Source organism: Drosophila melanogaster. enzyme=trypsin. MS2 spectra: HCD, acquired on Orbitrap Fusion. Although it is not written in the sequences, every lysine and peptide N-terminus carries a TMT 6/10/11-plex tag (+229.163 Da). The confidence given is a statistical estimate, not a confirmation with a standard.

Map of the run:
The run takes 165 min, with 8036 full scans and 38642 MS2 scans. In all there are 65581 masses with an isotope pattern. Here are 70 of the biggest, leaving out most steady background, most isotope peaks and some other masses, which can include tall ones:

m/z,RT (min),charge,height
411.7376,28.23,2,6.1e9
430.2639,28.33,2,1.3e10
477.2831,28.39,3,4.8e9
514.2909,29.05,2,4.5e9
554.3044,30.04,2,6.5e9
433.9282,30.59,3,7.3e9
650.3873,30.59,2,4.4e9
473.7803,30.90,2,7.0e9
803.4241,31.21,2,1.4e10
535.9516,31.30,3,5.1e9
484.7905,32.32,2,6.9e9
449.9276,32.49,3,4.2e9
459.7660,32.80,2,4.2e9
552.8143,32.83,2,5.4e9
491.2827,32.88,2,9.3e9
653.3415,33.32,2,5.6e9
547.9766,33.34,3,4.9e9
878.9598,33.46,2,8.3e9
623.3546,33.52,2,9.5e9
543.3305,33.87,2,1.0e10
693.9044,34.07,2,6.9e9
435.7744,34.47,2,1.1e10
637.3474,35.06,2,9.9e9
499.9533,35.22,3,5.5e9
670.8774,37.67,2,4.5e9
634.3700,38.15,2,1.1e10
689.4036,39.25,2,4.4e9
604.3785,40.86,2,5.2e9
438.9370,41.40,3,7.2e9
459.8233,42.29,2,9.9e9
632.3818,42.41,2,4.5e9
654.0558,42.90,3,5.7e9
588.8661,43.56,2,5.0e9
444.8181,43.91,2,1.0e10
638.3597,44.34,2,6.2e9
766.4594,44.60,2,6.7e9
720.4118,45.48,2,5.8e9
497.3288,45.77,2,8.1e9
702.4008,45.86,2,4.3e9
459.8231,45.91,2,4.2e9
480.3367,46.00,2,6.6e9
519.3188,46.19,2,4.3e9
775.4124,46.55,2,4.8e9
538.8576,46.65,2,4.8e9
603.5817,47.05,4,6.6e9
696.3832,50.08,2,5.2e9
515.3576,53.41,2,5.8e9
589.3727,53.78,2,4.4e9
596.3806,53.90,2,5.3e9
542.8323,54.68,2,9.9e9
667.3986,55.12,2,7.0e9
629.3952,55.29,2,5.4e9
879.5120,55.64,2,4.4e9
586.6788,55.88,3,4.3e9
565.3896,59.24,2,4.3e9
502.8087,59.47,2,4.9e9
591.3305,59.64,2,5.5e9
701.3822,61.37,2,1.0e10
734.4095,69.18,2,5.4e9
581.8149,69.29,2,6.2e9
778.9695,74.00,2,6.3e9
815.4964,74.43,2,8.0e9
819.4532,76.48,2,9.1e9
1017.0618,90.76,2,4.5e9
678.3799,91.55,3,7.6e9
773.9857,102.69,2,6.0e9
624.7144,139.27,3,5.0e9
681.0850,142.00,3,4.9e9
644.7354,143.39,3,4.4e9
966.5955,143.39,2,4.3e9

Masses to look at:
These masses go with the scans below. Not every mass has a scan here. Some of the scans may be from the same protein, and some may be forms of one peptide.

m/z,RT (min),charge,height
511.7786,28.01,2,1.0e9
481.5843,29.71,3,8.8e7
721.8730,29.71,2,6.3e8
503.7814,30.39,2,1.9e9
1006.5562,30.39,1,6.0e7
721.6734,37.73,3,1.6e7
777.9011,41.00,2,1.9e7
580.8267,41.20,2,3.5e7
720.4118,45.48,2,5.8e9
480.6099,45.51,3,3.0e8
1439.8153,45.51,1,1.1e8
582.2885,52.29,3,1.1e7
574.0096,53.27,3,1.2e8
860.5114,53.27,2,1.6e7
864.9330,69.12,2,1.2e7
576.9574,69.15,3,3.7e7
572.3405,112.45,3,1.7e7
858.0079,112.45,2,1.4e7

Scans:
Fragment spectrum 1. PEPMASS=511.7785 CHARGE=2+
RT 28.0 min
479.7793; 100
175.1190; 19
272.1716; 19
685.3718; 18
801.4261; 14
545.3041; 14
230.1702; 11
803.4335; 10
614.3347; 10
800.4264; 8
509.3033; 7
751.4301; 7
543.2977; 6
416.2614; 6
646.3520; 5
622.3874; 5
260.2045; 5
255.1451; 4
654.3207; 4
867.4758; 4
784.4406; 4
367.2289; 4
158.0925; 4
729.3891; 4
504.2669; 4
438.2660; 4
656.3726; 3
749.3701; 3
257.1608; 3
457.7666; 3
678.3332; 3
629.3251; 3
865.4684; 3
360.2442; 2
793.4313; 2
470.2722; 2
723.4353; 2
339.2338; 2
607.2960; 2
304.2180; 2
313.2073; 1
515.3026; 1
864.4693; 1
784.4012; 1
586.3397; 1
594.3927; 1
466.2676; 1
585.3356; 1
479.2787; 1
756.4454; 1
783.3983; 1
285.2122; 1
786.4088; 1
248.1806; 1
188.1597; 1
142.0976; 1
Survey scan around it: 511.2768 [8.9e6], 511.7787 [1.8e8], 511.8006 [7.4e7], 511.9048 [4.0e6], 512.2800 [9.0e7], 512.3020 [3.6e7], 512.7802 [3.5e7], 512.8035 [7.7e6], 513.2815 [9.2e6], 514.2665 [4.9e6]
What it could be:
- M[+15.9949]TEAAVR (confidence 99%)
Source protein: Pyruvate carboxylase (Pcb, Q0E9E2)
Peaks accounted for: y1-NH3+ = 158.09, y1+ = 175.12, tag ion = 230.17, y2-NH3+ = 257.16, y4+ = 416.26, prec-CH4SO++ = 479.78, b3-CH4SO+ = 543.30, y5+ = 545.30, b3+ = 607.30, b4-CH4SO+ = 614.33, y6-NH3+ = 629.33, y6+ = 646.35, b4+ = 678.33, b5-CH4SO+ = 685.37, b5+ = 749.37, b6-CH4SO+ = 784.44

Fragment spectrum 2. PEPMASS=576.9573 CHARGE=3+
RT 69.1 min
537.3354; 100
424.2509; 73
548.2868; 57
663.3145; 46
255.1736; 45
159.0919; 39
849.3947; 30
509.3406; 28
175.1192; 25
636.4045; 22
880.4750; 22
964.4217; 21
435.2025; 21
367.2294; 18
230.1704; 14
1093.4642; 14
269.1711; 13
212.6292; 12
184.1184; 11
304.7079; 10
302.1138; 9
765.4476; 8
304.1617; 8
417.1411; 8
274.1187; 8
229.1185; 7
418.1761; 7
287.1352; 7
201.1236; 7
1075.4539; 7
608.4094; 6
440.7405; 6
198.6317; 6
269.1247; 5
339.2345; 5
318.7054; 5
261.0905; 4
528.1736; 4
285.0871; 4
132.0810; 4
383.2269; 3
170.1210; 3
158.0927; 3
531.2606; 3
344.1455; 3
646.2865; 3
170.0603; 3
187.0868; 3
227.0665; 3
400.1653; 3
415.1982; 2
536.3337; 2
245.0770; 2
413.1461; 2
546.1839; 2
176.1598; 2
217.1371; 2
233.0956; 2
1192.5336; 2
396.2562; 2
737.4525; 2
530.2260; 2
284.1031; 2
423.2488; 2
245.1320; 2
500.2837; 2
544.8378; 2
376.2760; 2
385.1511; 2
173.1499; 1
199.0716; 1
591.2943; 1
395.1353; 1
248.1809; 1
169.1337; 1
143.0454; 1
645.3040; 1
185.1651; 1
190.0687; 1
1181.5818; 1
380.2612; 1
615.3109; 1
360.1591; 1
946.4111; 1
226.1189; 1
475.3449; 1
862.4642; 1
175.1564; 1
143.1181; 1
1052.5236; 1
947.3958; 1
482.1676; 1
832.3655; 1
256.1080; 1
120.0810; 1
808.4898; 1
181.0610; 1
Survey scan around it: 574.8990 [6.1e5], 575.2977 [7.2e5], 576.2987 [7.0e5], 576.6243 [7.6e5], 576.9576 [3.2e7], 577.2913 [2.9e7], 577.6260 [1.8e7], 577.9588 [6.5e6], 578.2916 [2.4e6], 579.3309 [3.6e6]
What it could be:
- HGLVEDWDLMER (confidence 99%)
Source protein: Actin-related protein 3 (Arp3, P32392)
Peaks accounted for: y1-NH3+ = 158.09, immonium W = 159.09, y1+ = 175.12, b1++ = 184.12, int VE-CO = 201.12, b2++ = 212.63, int LM-CO = 217.14, int ED-H2O = 227.07, int VE = 229.12, tag ion = 230.17, int ME-CO = 233.10, int ED = 245.08, int LM = 245.13, int ME = 261.09, b3++ = 269.17, int DW-CO = 274.12, y2-NH3+ = 287.14, int DW = 302.11, y2+ = 304.16, b4++ = 318.71, a1+ = 339.23, int VED = 344.15, int DLM = 360.16, b1+ = 367.23, b5++ = 383.23, a2+ = 396.26, int WDL = 415.20, int DWD = 417.14, y3-NH3+ = 418.18, b2+ = 424.25, y3+ = 435.20, b6++ = 440.74, a3+ = 509.34, int VEDW = 530.23, y4-NH3+ = 531.26, b3+ = 537.34, int EDWD = 546.18, y4+ = 548.29, b8++ = 591.29, a4+ = 608.41, b4+ = 636.40, y5-H2O+ = 645.30, y5-NH3+ = 646.29, y5+ = 663.31, a5+ = 737.45, b5+ = 765.45, y6-NH3+ = 832.37, y6+ = 849.39, b6-H2O+ = 862.46, b6+ = 880.48, y7-H2O+ = 946.41, y7-NH3+ = 947.40, y7+ = 964.42, y8-H2O+ = 1075.45, y8+ = 1093.46, b8+ = 1181.58, y9+ = 1192.53

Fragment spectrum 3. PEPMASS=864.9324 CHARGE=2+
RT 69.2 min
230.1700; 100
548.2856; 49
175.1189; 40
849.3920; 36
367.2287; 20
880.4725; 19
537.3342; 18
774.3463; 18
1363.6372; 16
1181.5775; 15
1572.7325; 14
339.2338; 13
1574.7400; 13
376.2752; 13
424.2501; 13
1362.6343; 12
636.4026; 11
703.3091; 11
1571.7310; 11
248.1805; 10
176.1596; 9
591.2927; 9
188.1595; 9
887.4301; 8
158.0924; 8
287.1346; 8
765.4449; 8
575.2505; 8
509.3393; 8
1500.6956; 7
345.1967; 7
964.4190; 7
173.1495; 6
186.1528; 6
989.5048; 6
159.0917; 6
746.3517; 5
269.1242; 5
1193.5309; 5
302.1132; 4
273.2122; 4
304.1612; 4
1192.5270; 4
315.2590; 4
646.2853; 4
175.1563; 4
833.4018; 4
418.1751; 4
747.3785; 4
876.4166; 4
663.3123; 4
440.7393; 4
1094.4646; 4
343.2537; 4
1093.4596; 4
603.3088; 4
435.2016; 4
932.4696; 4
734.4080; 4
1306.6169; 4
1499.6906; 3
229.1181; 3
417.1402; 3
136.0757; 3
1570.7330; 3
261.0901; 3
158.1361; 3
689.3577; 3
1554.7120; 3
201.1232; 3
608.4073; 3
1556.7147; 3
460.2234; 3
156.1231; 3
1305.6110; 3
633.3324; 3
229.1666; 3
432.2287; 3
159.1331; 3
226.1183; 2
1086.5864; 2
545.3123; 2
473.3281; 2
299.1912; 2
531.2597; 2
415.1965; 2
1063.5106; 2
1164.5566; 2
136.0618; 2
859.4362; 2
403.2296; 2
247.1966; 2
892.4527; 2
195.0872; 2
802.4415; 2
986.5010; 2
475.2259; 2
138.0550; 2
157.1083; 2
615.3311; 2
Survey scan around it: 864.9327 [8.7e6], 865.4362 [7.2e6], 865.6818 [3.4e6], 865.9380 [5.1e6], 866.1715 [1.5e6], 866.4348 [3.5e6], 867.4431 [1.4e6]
Same neutral mass as scan 2, at another charge and at about the same time. The peaks in common include scan 2's y2+, y3+, y4+, y5+, y6+, y7+, y8+ and y9+.
What it could be:
- HGLVEDWDLMER (confidence 99%)
Source protein: Actin-related protein 3 (Arp3, P32392)
Peaks accounted for: y1-H2O+ = 157.11, y1-NH3+ = 158.09, immonium W = 159.09, y1+ = 175.12, int VE-CO = 201.12, int VE = 229.12, tag ion = 230.17, int ME = 261.09, y2-NH3+ = 287.13, int DW = 302.11, y2+ = 304.16, a1+ = 339.23, b1+ = 367.23, int WDL = 415.20, int DWD = 417.14, y3-NH3+ = 418.18, b2+ = 424.25, y3+ = 435.20, b6++ = 440.74, a3+ = 509.34, y4-NH3+ = 531.26, b3+ = 537.33, y4+ = 548.29, b8++ = 591.29, a4+ = 608.41, b4+ = 636.40, y5-NH3+ = 646.29, y5+ = 663.31, b5+ = 765.44, y6+ = 849.39, b6+ = 880.47, y7+ = 964.42, y8+ = 1093.46, y8+ 13C = 1094.46, b8+ = 1181.58, y9+ = 1192.53, y9+ 13C = 1193.53, y10+ = 1305.61, y10+ 13C = 1306.62, y11+ = 1362.63, y11+ 13C = 1363.64

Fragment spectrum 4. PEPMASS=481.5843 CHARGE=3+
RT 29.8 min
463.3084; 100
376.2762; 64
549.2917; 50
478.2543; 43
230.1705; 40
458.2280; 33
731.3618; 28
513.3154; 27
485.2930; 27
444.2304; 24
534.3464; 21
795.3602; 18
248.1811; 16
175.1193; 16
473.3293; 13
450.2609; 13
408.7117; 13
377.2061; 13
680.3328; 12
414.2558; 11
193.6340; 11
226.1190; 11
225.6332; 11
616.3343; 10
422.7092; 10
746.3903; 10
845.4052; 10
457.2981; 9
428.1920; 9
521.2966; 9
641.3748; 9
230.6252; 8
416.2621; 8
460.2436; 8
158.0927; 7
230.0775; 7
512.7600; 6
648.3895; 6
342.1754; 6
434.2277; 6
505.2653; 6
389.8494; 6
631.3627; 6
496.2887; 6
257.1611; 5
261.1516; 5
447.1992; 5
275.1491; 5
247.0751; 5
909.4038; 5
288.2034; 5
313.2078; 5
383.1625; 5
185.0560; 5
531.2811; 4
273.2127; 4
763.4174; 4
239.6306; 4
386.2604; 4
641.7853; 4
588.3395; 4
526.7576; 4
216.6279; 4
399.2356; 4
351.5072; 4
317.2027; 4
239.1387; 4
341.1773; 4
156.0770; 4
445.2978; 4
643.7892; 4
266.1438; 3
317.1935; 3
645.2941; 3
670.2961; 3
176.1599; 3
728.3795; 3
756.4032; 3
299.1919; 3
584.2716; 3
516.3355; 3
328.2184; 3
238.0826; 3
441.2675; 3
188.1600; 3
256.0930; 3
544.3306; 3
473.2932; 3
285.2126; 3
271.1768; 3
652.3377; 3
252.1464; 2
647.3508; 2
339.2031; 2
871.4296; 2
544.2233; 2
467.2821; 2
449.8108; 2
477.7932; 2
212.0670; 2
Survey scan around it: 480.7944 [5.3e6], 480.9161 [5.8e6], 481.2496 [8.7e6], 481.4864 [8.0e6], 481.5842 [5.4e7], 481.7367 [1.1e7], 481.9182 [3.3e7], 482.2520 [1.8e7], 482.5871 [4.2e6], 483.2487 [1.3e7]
What it could be:
- M[+15.9949]TAMDNASK (confidence 99%)
Source protein: ATP synthase subunit gamma, mitochondrial (ATPsyngamma, O01666)
Peaks accounted for: int DN = 230.08, tag ion = 230.17, int MD = 247.08, y1+ = 376.28, b1+ = 377.21, b2-CH4SO+ = 414.26, y2-H2O+ = 445.30, a2+ = 450.26, b2-H2O+ = 460.24, y2+ = 463.31, b2+ = 478.25, b3-CH4SO+ = 485.29, y3-H2O+ = 516.34, a3+ = 521.30, b3-H2O+ = 531.28, y3+ = 534.35, b3+ = 549.29, b4-CH4SO+ = 616.33, y4-NH3+ = 631.36, y4+ = 648.39, a4+ = 652.34, b4+ = 680.33, b5-CH4SO+ = 731.36, y5-NH3+ = 746.39, y5+ = 763.42, b5+ = 795.36, b6-CH4SO+ = 845.41, b6+ = 909.40

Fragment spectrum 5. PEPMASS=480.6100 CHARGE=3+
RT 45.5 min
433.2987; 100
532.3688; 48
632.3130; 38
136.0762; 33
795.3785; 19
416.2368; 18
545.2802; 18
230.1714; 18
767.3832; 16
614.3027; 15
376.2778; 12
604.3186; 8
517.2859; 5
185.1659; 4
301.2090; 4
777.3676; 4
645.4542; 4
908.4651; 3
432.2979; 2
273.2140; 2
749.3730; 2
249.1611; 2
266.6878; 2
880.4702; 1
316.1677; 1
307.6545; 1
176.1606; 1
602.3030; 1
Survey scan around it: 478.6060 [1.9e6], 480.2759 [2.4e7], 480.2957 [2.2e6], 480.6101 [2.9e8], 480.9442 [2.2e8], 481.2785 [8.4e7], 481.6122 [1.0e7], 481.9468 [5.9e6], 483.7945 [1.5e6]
What it could be:
- ADESYIVGK (confidence 99%)
Source protein: Pyruvate carboxylase (Pcb, Q0E9E2)
Peaks accounted for: immonium Y = 136.08, tag ion = 230.17, y3++ = 266.69, a1+ = 273.21, b1+ = 301.21, y1+ = 376.28, b2+ = 416.24, y2+ = 433.30, a3+ = 517.29, y3+ = 532.37, b3+ = 545.28, a4+ = 604.32, b4-H2O+ = 614.30, b4+ = 632.31, y4+ = 645.45, a5+ = 767.38, b5-H2O+ = 777.37, b5+ = 795.38, a6+ = 880.47, b6+ = 908.47

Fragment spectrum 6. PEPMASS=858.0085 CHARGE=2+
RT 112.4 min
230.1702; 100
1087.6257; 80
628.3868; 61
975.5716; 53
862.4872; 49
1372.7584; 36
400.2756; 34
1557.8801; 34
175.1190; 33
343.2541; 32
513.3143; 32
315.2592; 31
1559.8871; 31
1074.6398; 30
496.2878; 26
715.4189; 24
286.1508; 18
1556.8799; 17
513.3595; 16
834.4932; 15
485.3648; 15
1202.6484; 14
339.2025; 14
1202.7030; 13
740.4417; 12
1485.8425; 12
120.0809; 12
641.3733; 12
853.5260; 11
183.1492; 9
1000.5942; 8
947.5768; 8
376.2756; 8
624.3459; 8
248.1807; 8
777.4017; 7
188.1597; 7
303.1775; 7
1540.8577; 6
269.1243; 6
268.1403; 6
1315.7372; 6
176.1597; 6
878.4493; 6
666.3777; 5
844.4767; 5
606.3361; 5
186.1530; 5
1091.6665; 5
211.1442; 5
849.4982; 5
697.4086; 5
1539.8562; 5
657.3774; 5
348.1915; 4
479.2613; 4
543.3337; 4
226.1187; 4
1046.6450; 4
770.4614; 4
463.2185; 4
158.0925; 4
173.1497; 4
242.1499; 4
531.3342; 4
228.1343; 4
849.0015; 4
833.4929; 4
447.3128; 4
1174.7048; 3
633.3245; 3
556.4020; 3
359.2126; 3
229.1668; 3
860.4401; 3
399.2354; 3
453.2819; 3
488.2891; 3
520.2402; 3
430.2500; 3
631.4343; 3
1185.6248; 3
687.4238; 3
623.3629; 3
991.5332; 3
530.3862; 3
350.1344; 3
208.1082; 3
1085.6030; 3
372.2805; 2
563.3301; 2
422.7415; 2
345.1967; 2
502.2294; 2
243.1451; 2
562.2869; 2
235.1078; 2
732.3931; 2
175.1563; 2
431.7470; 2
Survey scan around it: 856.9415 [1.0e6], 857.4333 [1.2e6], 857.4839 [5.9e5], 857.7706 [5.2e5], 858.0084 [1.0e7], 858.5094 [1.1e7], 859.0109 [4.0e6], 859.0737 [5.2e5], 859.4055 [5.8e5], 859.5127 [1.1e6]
What it could be:
- LGIDSFLVQPIQR (confidence 99%)
Source protein: Uncharacterized protein, isoform A (Dmel\CG15611, A1ZAQ4)
Peaks accounted for: immonium F = 120.08, y1-NH3+ = 158.09, y1+ = 175.12, int PI-CO = 183.15, int PI = 211.14, int QP = 226.12, int VQ = 228.13, tag ion = 230.17, int SF = 235.11, int IQ = 242.15, y2-NH3+ = 286.15, y2+ = 303.18, a1+ = 315.26, int QPI = 339.20, b1+ = 343.25, int SFL = 348.19, int DSF = 350.13, a2+ = 372.28, y3-NH3+ = 399.24, b2+ = 400.28, int IDSF = 463.22, a3+ = 485.36, int FLVQ = 488.29, y4-NH3+ = 496.29, y4+ = 513.31, b3+ = 513.36, y5-NH3+ = 624.35, b4+ = 628.39, y5+ = 641.37, a5+ = 687.42, b5-H2O+ = 697.41, b5+ = 715.42, y6+ = 740.44, a6+ = 834.49, b6-H2O+ = 844.48, prec-H2O++ = 849.00, prec-NH3++ = 849.50, y7+ = 853.53, b6+ = 862.49, a7+ = 947.58, b7+ = 975.57, y8+ = 1000.59, a8+ = 1046.65, b8+ = 1074.64, y9+ = 1087.63, a9+ = 1174.70, y10-NH3+ = 1185.62, y10+ = 1202.65, b9+ = 1202.70, y11+ = 1315.74, y12+ = 1372.76

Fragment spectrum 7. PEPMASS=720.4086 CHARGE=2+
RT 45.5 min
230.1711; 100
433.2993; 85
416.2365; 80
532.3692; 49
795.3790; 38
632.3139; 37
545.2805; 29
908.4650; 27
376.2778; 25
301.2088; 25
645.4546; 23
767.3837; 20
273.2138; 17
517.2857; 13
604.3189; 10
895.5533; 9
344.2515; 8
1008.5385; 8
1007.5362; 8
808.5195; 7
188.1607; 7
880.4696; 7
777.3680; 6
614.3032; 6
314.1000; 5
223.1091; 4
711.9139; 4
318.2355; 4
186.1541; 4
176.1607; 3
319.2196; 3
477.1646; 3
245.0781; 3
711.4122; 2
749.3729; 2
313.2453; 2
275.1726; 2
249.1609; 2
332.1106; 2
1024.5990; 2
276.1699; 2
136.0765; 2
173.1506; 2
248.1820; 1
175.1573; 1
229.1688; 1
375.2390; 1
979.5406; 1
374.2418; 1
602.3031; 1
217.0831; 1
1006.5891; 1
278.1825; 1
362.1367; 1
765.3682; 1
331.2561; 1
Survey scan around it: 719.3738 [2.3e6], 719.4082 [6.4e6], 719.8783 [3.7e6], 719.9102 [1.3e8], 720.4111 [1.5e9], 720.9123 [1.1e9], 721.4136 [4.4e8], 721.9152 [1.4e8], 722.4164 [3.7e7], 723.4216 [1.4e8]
Same neutral mass as scan 5, at another charge and at about the same time. The peaks in common include scan 5's b3+, b4+, b5+, b6+, y1+, y2+, y3+ and y4+.
What it could be:
- ADESYIVGK (confidence 99%)
Source protein: Pyruvate carboxylase (Pcb, Q0E9E2)
Peaks accounted for: immonium Y = 136.08, int ES = 217.08, tag ion = 230.17, int DE = 245.08, a1+ = 273.21, b1+ = 301.21, int DES-H2O = 314.10, int DES = 332.11, y1+ = 376.28, b2+ = 416.24, y2+ = 433.30, a3+ = 517.29, y3+ = 532.37, b3+ = 545.28, a4+ = 604.32, b4-H2O+ = 614.30, b4+ = 632.31, y4+ = 645.45, prec-H2O++ = 711.41, a5+ = 767.38, b5-H2O+ = 777.37, b5+ = 795.38, y5+ = 808.52, a6+ = 880.47, y6+ = 895.55, b6+ = 908.47, a7+ = 979.54, y7-H2O+ = 1006.59, b7+ = 1007.54, b7+ 13C = 1008.54, y7+ = 1024.60

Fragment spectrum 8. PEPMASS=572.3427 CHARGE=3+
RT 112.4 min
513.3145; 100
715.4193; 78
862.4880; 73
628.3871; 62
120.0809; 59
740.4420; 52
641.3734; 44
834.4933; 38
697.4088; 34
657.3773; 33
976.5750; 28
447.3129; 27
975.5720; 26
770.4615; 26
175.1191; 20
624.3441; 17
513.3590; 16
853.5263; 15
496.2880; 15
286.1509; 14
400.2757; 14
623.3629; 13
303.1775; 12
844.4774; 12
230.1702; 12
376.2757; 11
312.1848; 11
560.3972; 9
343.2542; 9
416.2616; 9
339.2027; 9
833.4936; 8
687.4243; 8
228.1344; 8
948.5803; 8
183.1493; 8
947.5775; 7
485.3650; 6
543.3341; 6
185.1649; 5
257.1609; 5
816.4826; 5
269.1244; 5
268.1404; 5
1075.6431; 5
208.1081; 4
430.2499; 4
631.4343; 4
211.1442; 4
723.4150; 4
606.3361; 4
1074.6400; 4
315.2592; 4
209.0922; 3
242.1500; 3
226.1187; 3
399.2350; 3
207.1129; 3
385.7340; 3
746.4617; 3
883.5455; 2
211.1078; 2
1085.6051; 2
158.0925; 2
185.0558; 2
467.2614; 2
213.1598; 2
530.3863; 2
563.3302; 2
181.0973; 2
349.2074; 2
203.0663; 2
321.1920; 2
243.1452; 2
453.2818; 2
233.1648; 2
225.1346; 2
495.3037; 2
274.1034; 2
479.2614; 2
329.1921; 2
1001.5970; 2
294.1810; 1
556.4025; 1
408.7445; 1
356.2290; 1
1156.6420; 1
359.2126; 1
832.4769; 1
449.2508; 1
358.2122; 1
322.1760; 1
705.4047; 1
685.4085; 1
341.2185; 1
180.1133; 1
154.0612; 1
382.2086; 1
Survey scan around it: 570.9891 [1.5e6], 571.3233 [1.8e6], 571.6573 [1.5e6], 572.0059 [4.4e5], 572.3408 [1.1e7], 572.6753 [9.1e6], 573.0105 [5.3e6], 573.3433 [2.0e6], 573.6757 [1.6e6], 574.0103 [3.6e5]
Same neutral mass as scan 6, at another charge and at about the same time. The peaks in common include scan 6's b7+, b8+, y1+, y2+, y4+, y5+, y6+ and y7+.
What it could be:
- LGIDSFLVQPIQR (confidence 99%)
Source protein: Uncharacterized protein, isoform A (Dmel\CG15611, A1ZAQ4)
Peaks accounted for: immonium F = 120.08, y1-NH3+ = 158.09, y1+ = 175.12, int PI-CO = 183.15, int DS-H2O = 185.06, int LV-CO = 185.16, int DS = 203.07, int PI = 211.14, int LV = 213.16, int QP = 226.12, int VQ = 228.13, tag ion = 230.17, int IQ = 242.15, y4++ = 257.16, y2-NH3+ = 286.15, y2+ = 303.18, a1+ = 315.26, y5++ = 321.19, int QPI = 339.20, int LVQ = 341.22, b1+ = 343.25, y3-NH3+ = 399.24, b2+ = 400.28, y3+ = 416.26, int QPIQ = 467.26, a3+ = 485.37, y4-H2O+ = 495.30, y4-NH3+ = 496.29, y4+ = 513.31, b3+ = 513.36, y5-NH3+ = 624.34, b4+ = 628.39, y5+ = 641.37, a5+ = 687.42, b5-H2O+ = 697.41, b5+ = 715.42, y6-NH3+ = 723.42, y6+ = 740.44, a6+ = 834.49, b6-H2O+ = 844.48, y7+ = 853.53, b6+ = 862.49, a7+ = 947.58, a7+ 13C = 948.58, b7+ = 975.57, b7+ 13C = 976.58, b8+ = 1074.64, b8+ 13C = 1075.64

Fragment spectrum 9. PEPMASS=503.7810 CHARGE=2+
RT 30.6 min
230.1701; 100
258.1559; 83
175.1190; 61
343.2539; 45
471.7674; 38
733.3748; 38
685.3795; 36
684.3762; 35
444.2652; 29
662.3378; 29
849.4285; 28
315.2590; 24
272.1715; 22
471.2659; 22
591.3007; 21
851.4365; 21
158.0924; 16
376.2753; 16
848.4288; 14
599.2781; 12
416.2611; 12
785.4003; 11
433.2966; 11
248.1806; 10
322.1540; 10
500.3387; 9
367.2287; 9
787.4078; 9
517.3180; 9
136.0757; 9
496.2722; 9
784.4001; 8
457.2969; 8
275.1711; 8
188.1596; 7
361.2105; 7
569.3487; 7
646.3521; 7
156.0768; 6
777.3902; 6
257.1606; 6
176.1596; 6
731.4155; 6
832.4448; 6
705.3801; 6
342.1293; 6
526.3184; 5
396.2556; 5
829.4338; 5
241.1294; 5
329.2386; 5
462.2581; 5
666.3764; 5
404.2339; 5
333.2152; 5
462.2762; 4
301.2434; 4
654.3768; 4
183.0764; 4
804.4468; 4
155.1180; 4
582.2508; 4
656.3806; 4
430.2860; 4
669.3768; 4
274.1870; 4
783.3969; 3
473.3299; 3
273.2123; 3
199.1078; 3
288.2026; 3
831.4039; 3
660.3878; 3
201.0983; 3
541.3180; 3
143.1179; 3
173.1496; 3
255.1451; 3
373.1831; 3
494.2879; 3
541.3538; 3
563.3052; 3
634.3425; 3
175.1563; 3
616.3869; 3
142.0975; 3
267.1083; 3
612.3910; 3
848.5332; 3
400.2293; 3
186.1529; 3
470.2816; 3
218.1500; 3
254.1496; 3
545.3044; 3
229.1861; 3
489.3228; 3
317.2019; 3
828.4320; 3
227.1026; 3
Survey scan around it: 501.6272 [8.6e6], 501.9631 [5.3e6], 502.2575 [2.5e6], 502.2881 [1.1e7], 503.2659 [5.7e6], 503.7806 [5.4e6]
Relative to scan 1, this peptide measures about 16.00 Da lighter. The peaks in common include that scan's y1+, y4+, y5+ and y6+. Moved by the same mass: scan 1's b3+ to 591.30, b4+ to 662.34, b5+ to 733.37.
What it could be:
- MTEAAVR (confidence 99%)
Source protein: Pyruvate carboxylase (Pcb, Q0E9E2)
Peaks accounted for: y1-NH3+ = 158.09, y1+ = 175.12, tag ion = 230.17, y2-NH3+ = 257.16, y2+ = 274.19, a1+ = 333.22, b1+ = 361.21, y4+ = 416.26, b2+ = 462.26, y5+ = 545.30, a3+ = 563.31, b3+ = 591.30, a4+ = 634.34, y6+ = 646.35, b4+ = 662.34, a5+ = 705.38, b5+ = 733.37, a6+ = 804.45, b6+ = 832.44

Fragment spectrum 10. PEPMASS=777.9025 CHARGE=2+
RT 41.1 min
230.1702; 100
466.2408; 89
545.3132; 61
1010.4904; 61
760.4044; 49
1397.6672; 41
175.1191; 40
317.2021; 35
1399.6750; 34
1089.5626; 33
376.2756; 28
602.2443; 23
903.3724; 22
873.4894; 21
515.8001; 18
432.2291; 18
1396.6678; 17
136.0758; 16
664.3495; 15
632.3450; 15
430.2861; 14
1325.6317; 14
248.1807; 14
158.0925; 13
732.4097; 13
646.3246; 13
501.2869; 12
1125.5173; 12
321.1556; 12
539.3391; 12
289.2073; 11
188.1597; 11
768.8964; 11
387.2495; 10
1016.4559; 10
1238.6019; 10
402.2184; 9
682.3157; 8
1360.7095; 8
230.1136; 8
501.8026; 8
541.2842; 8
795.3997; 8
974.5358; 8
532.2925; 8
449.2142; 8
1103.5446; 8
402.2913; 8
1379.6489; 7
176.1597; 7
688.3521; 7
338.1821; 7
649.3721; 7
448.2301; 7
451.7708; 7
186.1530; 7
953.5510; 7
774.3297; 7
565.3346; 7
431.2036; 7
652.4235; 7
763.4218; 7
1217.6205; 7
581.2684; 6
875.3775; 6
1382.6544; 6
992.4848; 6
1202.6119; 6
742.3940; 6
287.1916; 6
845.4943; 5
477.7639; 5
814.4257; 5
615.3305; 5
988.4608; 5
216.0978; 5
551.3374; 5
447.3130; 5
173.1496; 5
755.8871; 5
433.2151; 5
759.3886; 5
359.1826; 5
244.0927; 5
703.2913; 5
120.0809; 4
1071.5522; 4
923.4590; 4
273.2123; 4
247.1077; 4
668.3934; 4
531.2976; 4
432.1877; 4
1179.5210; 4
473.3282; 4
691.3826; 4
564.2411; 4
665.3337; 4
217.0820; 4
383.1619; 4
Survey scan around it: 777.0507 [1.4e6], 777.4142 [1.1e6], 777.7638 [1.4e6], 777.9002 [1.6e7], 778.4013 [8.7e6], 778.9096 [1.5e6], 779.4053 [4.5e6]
What it could be:
- SLDSQLTDQYR (confidence 99%)
Source protein: Bloated, isoform D (blo, B7YZT7)
Peaks accounted for: immonium Y = 136.08, y1-NH3+ = 158.09, y1+ = 175.12, int SQ = 216.10, int TD = 217.08, tag ion = 230.17, int DQ = 244.09, a1+ = 289.21, b1+ = 317.20, y2-NH3+ = 321.16, y2+ = 338.18, a2+ = 402.29, b2+ = 430.29, y3-H2O+ = 448.23, y3-NH3+ = 449.21, y3+ = 466.24, b3+ = 545.31, y4-NH3+ = 564.24, y4+ = 581.27, b4+ = 632.35, y5+ = 682.32, a5+ = 732.41, b5-H2O+ = 742.39, b5+ = 760.40, prec-H2O++ = 768.90, y6+ = 795.40, a6+ = 845.49, b6+ = 873.49, y7+ = 923.46, b7+ = 974.54, y8-H2O+ = 992.48, y8+ = 1010.49, b8-H2O+ = 1071.55, b8+ = 1089.56, y9+ = 1125.52, b9+ = 1217.62, y10+ = 1238.60

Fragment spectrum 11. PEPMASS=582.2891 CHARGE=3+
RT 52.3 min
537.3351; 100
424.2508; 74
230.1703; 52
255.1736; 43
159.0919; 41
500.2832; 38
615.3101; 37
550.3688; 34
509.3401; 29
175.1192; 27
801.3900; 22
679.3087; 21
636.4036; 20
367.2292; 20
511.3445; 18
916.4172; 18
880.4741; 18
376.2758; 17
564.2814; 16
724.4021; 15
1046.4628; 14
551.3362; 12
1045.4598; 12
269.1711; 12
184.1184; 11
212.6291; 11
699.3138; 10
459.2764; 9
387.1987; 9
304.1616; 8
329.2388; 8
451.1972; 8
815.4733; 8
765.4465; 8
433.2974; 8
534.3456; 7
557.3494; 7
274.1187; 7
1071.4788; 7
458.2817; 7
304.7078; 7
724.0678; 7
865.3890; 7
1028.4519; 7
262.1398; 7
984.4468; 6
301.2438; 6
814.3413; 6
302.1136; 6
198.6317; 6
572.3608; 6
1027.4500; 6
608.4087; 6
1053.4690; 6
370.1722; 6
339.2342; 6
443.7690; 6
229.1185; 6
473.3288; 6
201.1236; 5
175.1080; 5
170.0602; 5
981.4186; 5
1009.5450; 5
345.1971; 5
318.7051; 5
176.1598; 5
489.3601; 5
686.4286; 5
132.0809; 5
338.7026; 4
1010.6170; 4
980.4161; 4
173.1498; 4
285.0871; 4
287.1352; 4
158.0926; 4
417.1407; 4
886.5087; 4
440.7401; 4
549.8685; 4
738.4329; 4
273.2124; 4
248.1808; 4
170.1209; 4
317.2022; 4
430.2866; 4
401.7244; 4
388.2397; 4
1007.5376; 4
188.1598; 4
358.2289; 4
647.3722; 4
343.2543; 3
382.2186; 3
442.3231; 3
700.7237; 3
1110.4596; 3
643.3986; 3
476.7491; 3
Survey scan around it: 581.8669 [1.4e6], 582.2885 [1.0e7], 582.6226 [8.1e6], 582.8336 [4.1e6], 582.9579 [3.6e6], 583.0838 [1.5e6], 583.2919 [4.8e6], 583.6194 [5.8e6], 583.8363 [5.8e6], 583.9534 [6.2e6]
Relative to scan 3, this peptide measures about 16.00 Da heavier. Recurring here: that scan's b2+, b3+, b4+, b5+, b6+, b6++, y1+ and y2+. Moved by the same mass: that scan's y3+ to 451.20, y4+ to 564.28, y5+ to 679.31, y6+ to 865.39, y7+ to 980.42.
What it could be:
- HGLVEDWDLM[+15.9949]ER (confidence 99%)
Source protein: Actin-related protein 3 (Arp3, P32392)
Peaks accounted for: y1-NH3+ = 158.09, immonium W = 159.09, y1+ = 175.12, b1++ = 184.12, int VE-CO = 201.12, b2++ = 212.63, int VE = 229.12, tag ion = 230.17, b3++ = 269.17, int DW-CO = 274.12, y2-NH3+ = 287.14, int DW = 302.11, y2+ = 304.16, b4++ = 318.71, a1+ = 339.23, b1+ = 367.23, y3-CH4SO+ = 387.20, int DWD = 417.14, b2+ = 424.25, b6++ = 440.74, y3+ = 451.20, y4-CH4SO+ = 500.28, a3+ = 509.34, b3+ = 537.34, y4+ = 564.28, a4+ = 608.41, y5-CH4SO+ = 615.31, b4+ = 636.40, y5+ = 679.31, b5+ = 765.45, y6-CH4SO+ = 801.39, y6+ = 865.39, b6+ = 880.47, y7-CH4SO+ = 916.42, y7+ = 980.42, y7+ 13C = 981.42, y8-CH4SO+ = 1045.46, y8-CH4SO+ 13C = 1046.46

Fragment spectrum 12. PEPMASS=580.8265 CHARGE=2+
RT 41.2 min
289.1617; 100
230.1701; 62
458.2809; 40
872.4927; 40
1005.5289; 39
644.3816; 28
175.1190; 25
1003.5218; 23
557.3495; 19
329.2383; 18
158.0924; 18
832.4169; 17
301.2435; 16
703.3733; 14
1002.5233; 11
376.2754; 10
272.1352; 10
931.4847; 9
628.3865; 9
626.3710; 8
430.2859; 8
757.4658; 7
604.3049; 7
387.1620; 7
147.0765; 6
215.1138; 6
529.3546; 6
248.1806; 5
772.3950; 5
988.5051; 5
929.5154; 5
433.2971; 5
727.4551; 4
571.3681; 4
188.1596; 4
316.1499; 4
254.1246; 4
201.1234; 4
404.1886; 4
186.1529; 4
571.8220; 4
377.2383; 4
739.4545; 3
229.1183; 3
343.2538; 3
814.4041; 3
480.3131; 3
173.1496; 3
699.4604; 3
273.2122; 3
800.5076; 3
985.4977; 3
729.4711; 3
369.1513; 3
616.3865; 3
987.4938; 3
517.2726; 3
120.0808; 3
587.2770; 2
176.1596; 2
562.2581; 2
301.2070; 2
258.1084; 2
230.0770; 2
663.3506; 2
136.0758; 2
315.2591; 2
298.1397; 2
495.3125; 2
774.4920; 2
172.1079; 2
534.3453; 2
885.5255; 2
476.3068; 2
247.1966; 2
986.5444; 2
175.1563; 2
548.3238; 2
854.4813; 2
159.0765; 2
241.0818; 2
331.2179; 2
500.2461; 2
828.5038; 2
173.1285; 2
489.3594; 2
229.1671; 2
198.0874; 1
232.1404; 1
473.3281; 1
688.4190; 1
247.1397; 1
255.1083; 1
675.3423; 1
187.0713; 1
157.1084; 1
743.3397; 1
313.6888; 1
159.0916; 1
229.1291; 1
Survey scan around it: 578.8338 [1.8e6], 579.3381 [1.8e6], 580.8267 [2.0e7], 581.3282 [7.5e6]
What it could be:
- VEVSLDGGR (confidence 99%)
Source protein: FI16821p1 (lox2-RA, H0RNL9)
Peaks accounted for: y1-H2O+ = 157.11, y1-NH3+ = 158.09, int SL-CO = 173.13, y1+ = 175.12, int SL = 201.12, y2-NH3+ = 215.11, int EV = 229.12, int DGG = 230.08, tag ion = 230.17, y2+ = 232.14, y3-NH3+ = 272.14, y3+ = 289.16, int EVS-H2O = 298.14, a1+ = 301.24, int EVS = 316.15, b1+ = 329.24, y4-NH3+ = 387.16, y4+ = 404.19, a2+ = 430.29, b2+ = 458.28, y5-NH3+ = 500.25, y5+ = 517.27, a3+ = 529.35, b3+ = 557.35, prec-H2O++ = 571.82, y6-NH3+ = 587.28, y6+ = 604.30, a4+ = 616.39, b4-H2O+ = 626.37, b4+ = 644.38, y7+ = 703.37, a5+ = 729.47, b5-H2O+ = 739.45, b5+ = 757.47, y8-H2O+ = 814.40, y8+ = 832.42, b6-H2O+ = 854.48, b6+ = 872.49, b7+ = 929.52, b8+ = 986.54

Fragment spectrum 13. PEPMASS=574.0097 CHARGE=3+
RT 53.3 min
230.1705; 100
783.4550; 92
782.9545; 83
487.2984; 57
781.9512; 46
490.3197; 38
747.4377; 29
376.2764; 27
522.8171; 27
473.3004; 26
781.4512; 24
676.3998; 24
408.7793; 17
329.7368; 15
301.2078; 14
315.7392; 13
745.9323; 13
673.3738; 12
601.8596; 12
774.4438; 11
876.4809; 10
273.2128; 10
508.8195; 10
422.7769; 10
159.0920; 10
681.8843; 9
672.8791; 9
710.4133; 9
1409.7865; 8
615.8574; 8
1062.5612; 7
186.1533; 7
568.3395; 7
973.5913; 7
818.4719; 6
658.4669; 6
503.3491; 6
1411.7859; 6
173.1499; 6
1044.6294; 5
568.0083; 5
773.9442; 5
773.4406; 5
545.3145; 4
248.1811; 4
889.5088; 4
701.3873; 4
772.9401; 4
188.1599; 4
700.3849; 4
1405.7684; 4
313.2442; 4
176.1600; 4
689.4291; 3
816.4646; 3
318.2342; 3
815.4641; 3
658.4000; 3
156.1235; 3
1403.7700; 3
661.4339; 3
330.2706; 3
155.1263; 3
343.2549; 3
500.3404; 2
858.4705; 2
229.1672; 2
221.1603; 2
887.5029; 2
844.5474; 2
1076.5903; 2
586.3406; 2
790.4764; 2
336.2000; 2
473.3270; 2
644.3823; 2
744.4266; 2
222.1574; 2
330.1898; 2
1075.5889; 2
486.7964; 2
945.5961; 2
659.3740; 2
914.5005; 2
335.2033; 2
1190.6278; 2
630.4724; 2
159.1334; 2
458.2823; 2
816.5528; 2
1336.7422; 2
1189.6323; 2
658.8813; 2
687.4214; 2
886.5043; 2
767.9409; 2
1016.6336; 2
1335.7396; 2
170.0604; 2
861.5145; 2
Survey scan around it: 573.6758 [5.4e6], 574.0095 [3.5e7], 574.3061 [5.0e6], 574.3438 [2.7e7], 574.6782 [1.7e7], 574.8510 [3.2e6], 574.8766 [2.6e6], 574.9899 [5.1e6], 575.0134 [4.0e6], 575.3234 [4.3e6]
What it could be:
- AKWEAWNK (confidence 99%)
Source protein: Acyl-CoA-binding protein homolog (Acbp2, P42281)
Peaks accounted for: immonium W = 159.09, tag ion = 230.17, a1+ = 273.21, b1+ = 301.21, b2++ = 329.74, y3-NH3++ = 330.19, y1+ = 376.28, b3++ = 422.78, b4++ = 487.30, y2+ = 490.32, b5++ = 522.82, prec-H2O+++ = 568.01, prec-NH3+++ = 568.34, b6++ = 615.86, a2+ = 630.47, b2+ = 658.47, y3-NH3+ = 659.37, b7++ = 672.88, y3+ = 676.40, y7++ = 710.41, int KWEA = 744.43, y4+ = 747.44, a3+ = 816.55, b3+ = 844.55, y5-H2O+ = 858.47, y5+ = 876.48, a4+ = 945.60, b4+ = 973.59, a5+ = 1016.63, b5+ = 1044.63, y6+ = 1062.56

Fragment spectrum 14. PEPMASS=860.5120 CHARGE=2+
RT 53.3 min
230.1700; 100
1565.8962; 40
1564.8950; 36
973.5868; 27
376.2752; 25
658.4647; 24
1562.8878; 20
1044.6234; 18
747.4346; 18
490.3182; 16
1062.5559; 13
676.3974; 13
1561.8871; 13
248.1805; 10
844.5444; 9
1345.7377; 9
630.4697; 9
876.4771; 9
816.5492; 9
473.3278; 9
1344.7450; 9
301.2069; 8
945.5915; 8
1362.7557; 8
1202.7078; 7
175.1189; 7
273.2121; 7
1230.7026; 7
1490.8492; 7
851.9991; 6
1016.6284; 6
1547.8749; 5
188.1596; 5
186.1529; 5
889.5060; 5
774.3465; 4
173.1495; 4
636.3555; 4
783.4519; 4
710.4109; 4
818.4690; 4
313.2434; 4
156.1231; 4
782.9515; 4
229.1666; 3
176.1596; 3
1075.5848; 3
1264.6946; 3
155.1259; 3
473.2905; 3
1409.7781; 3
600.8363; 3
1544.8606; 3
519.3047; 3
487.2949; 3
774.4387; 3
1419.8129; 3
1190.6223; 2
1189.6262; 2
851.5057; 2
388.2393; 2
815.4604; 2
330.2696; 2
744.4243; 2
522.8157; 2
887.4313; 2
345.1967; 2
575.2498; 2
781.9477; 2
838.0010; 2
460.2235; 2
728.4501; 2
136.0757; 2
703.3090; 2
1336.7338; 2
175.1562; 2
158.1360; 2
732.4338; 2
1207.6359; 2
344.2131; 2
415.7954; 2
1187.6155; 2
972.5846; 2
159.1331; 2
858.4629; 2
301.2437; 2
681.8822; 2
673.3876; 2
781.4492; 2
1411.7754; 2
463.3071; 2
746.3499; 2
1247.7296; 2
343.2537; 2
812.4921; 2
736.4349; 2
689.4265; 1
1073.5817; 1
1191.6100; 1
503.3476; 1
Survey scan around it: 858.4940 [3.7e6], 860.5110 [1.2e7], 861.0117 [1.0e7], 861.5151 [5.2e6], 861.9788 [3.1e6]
The same neutral mass as scan 13, in a different charge state and at about the same time. Recurring here: scan 13's b5++, y1+, y2+, y3+, y4+, y5+, y6+ and y7++.
What it could be:
- AKWEAWNK (confidence 99%)
Source protein: Acyl-CoA-binding protein homolog (Acbp2, P42281)
Peaks accounted for: tag ion = 230.17, a1+ = 273.21, b1+ = 301.21, y1+ = 376.28, y2-NH3+ = 473.29, b4++ = 487.29, y2+ = 490.32, b5++ = 522.82, a2+ = 630.47, b2+ = 658.46, int KWE = 673.39, y3+ = 676.40, y7++ = 710.41, int KWEA = 744.42, y4+ = 747.43, a3+ = 816.55, b3+ = 844.54, prec-H2O++ = 851.51, prec-NH3++ = 852.00, y5-H2O+ = 858.46, y5+ = 876.48, a4+ = 945.59, b4+ = 973.59, a5+ = 1016.63, b5+ = 1044.62, y6+ = 1062.56, a6+ = 1202.71, b6+ = 1230.70, b7+ = 1344.75, b7+ 13C = 1345.74, y7+ = 1419.81

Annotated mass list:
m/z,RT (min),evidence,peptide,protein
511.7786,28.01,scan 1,M[+15.9949]TEAAVR,Pcb
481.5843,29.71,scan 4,M[+15.9949]TAMDNASK,ATPsyngamma
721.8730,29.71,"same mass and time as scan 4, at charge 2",M[+15.9949]TAMDNASK,ATPsyngamma
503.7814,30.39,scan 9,MTEAAVR,Pcb
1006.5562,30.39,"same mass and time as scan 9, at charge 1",MTEAAVR,Pcb
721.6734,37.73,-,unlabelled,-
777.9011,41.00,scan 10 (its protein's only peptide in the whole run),SLDSQLTDQYR,blo (rests on one peptide)
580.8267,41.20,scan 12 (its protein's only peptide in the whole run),VEVSLDGGR,lox2-RA (rests on one peptide)
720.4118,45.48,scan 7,ADESYIVGK,Pcb
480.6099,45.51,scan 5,ADESYIVGK,Pcb
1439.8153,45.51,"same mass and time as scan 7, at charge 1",ADESYIVGK,Pcb
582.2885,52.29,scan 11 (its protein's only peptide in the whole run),HGLVEDWDLM[+15.9949]ER,Arp3 (rests on one peptide)
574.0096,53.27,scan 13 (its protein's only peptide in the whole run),AKWEAWNK,Acbp2 (rests on one peptide)
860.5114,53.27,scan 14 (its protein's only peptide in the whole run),AKWEAWNK,Acbp2 (rests on one peptide)
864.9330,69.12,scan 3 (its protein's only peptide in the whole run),HGLVEDWDLMER,Arp3 (rests on one peptide)
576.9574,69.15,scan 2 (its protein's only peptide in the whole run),HGLVEDWDLMER,Arp3 (rests on one peptide)
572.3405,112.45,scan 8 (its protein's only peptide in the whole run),LGIDSFLVQPIQR,"Uncharacterized protein, isoform A (A1ZAQ4) (rests on one peptide)"
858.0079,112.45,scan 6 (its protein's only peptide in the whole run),LGIDSFLVQPIQR,"Uncharacterized protein, isoform A (A1ZAQ4) (rests on one peptide)"

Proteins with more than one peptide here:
- Scans 1, 5, 7 and 9: 2 peptides of Pyruvate carboxylase (Pcb, Q0E9E2). These scans cover residues 82-90 and 293-299 of its 1197 residues.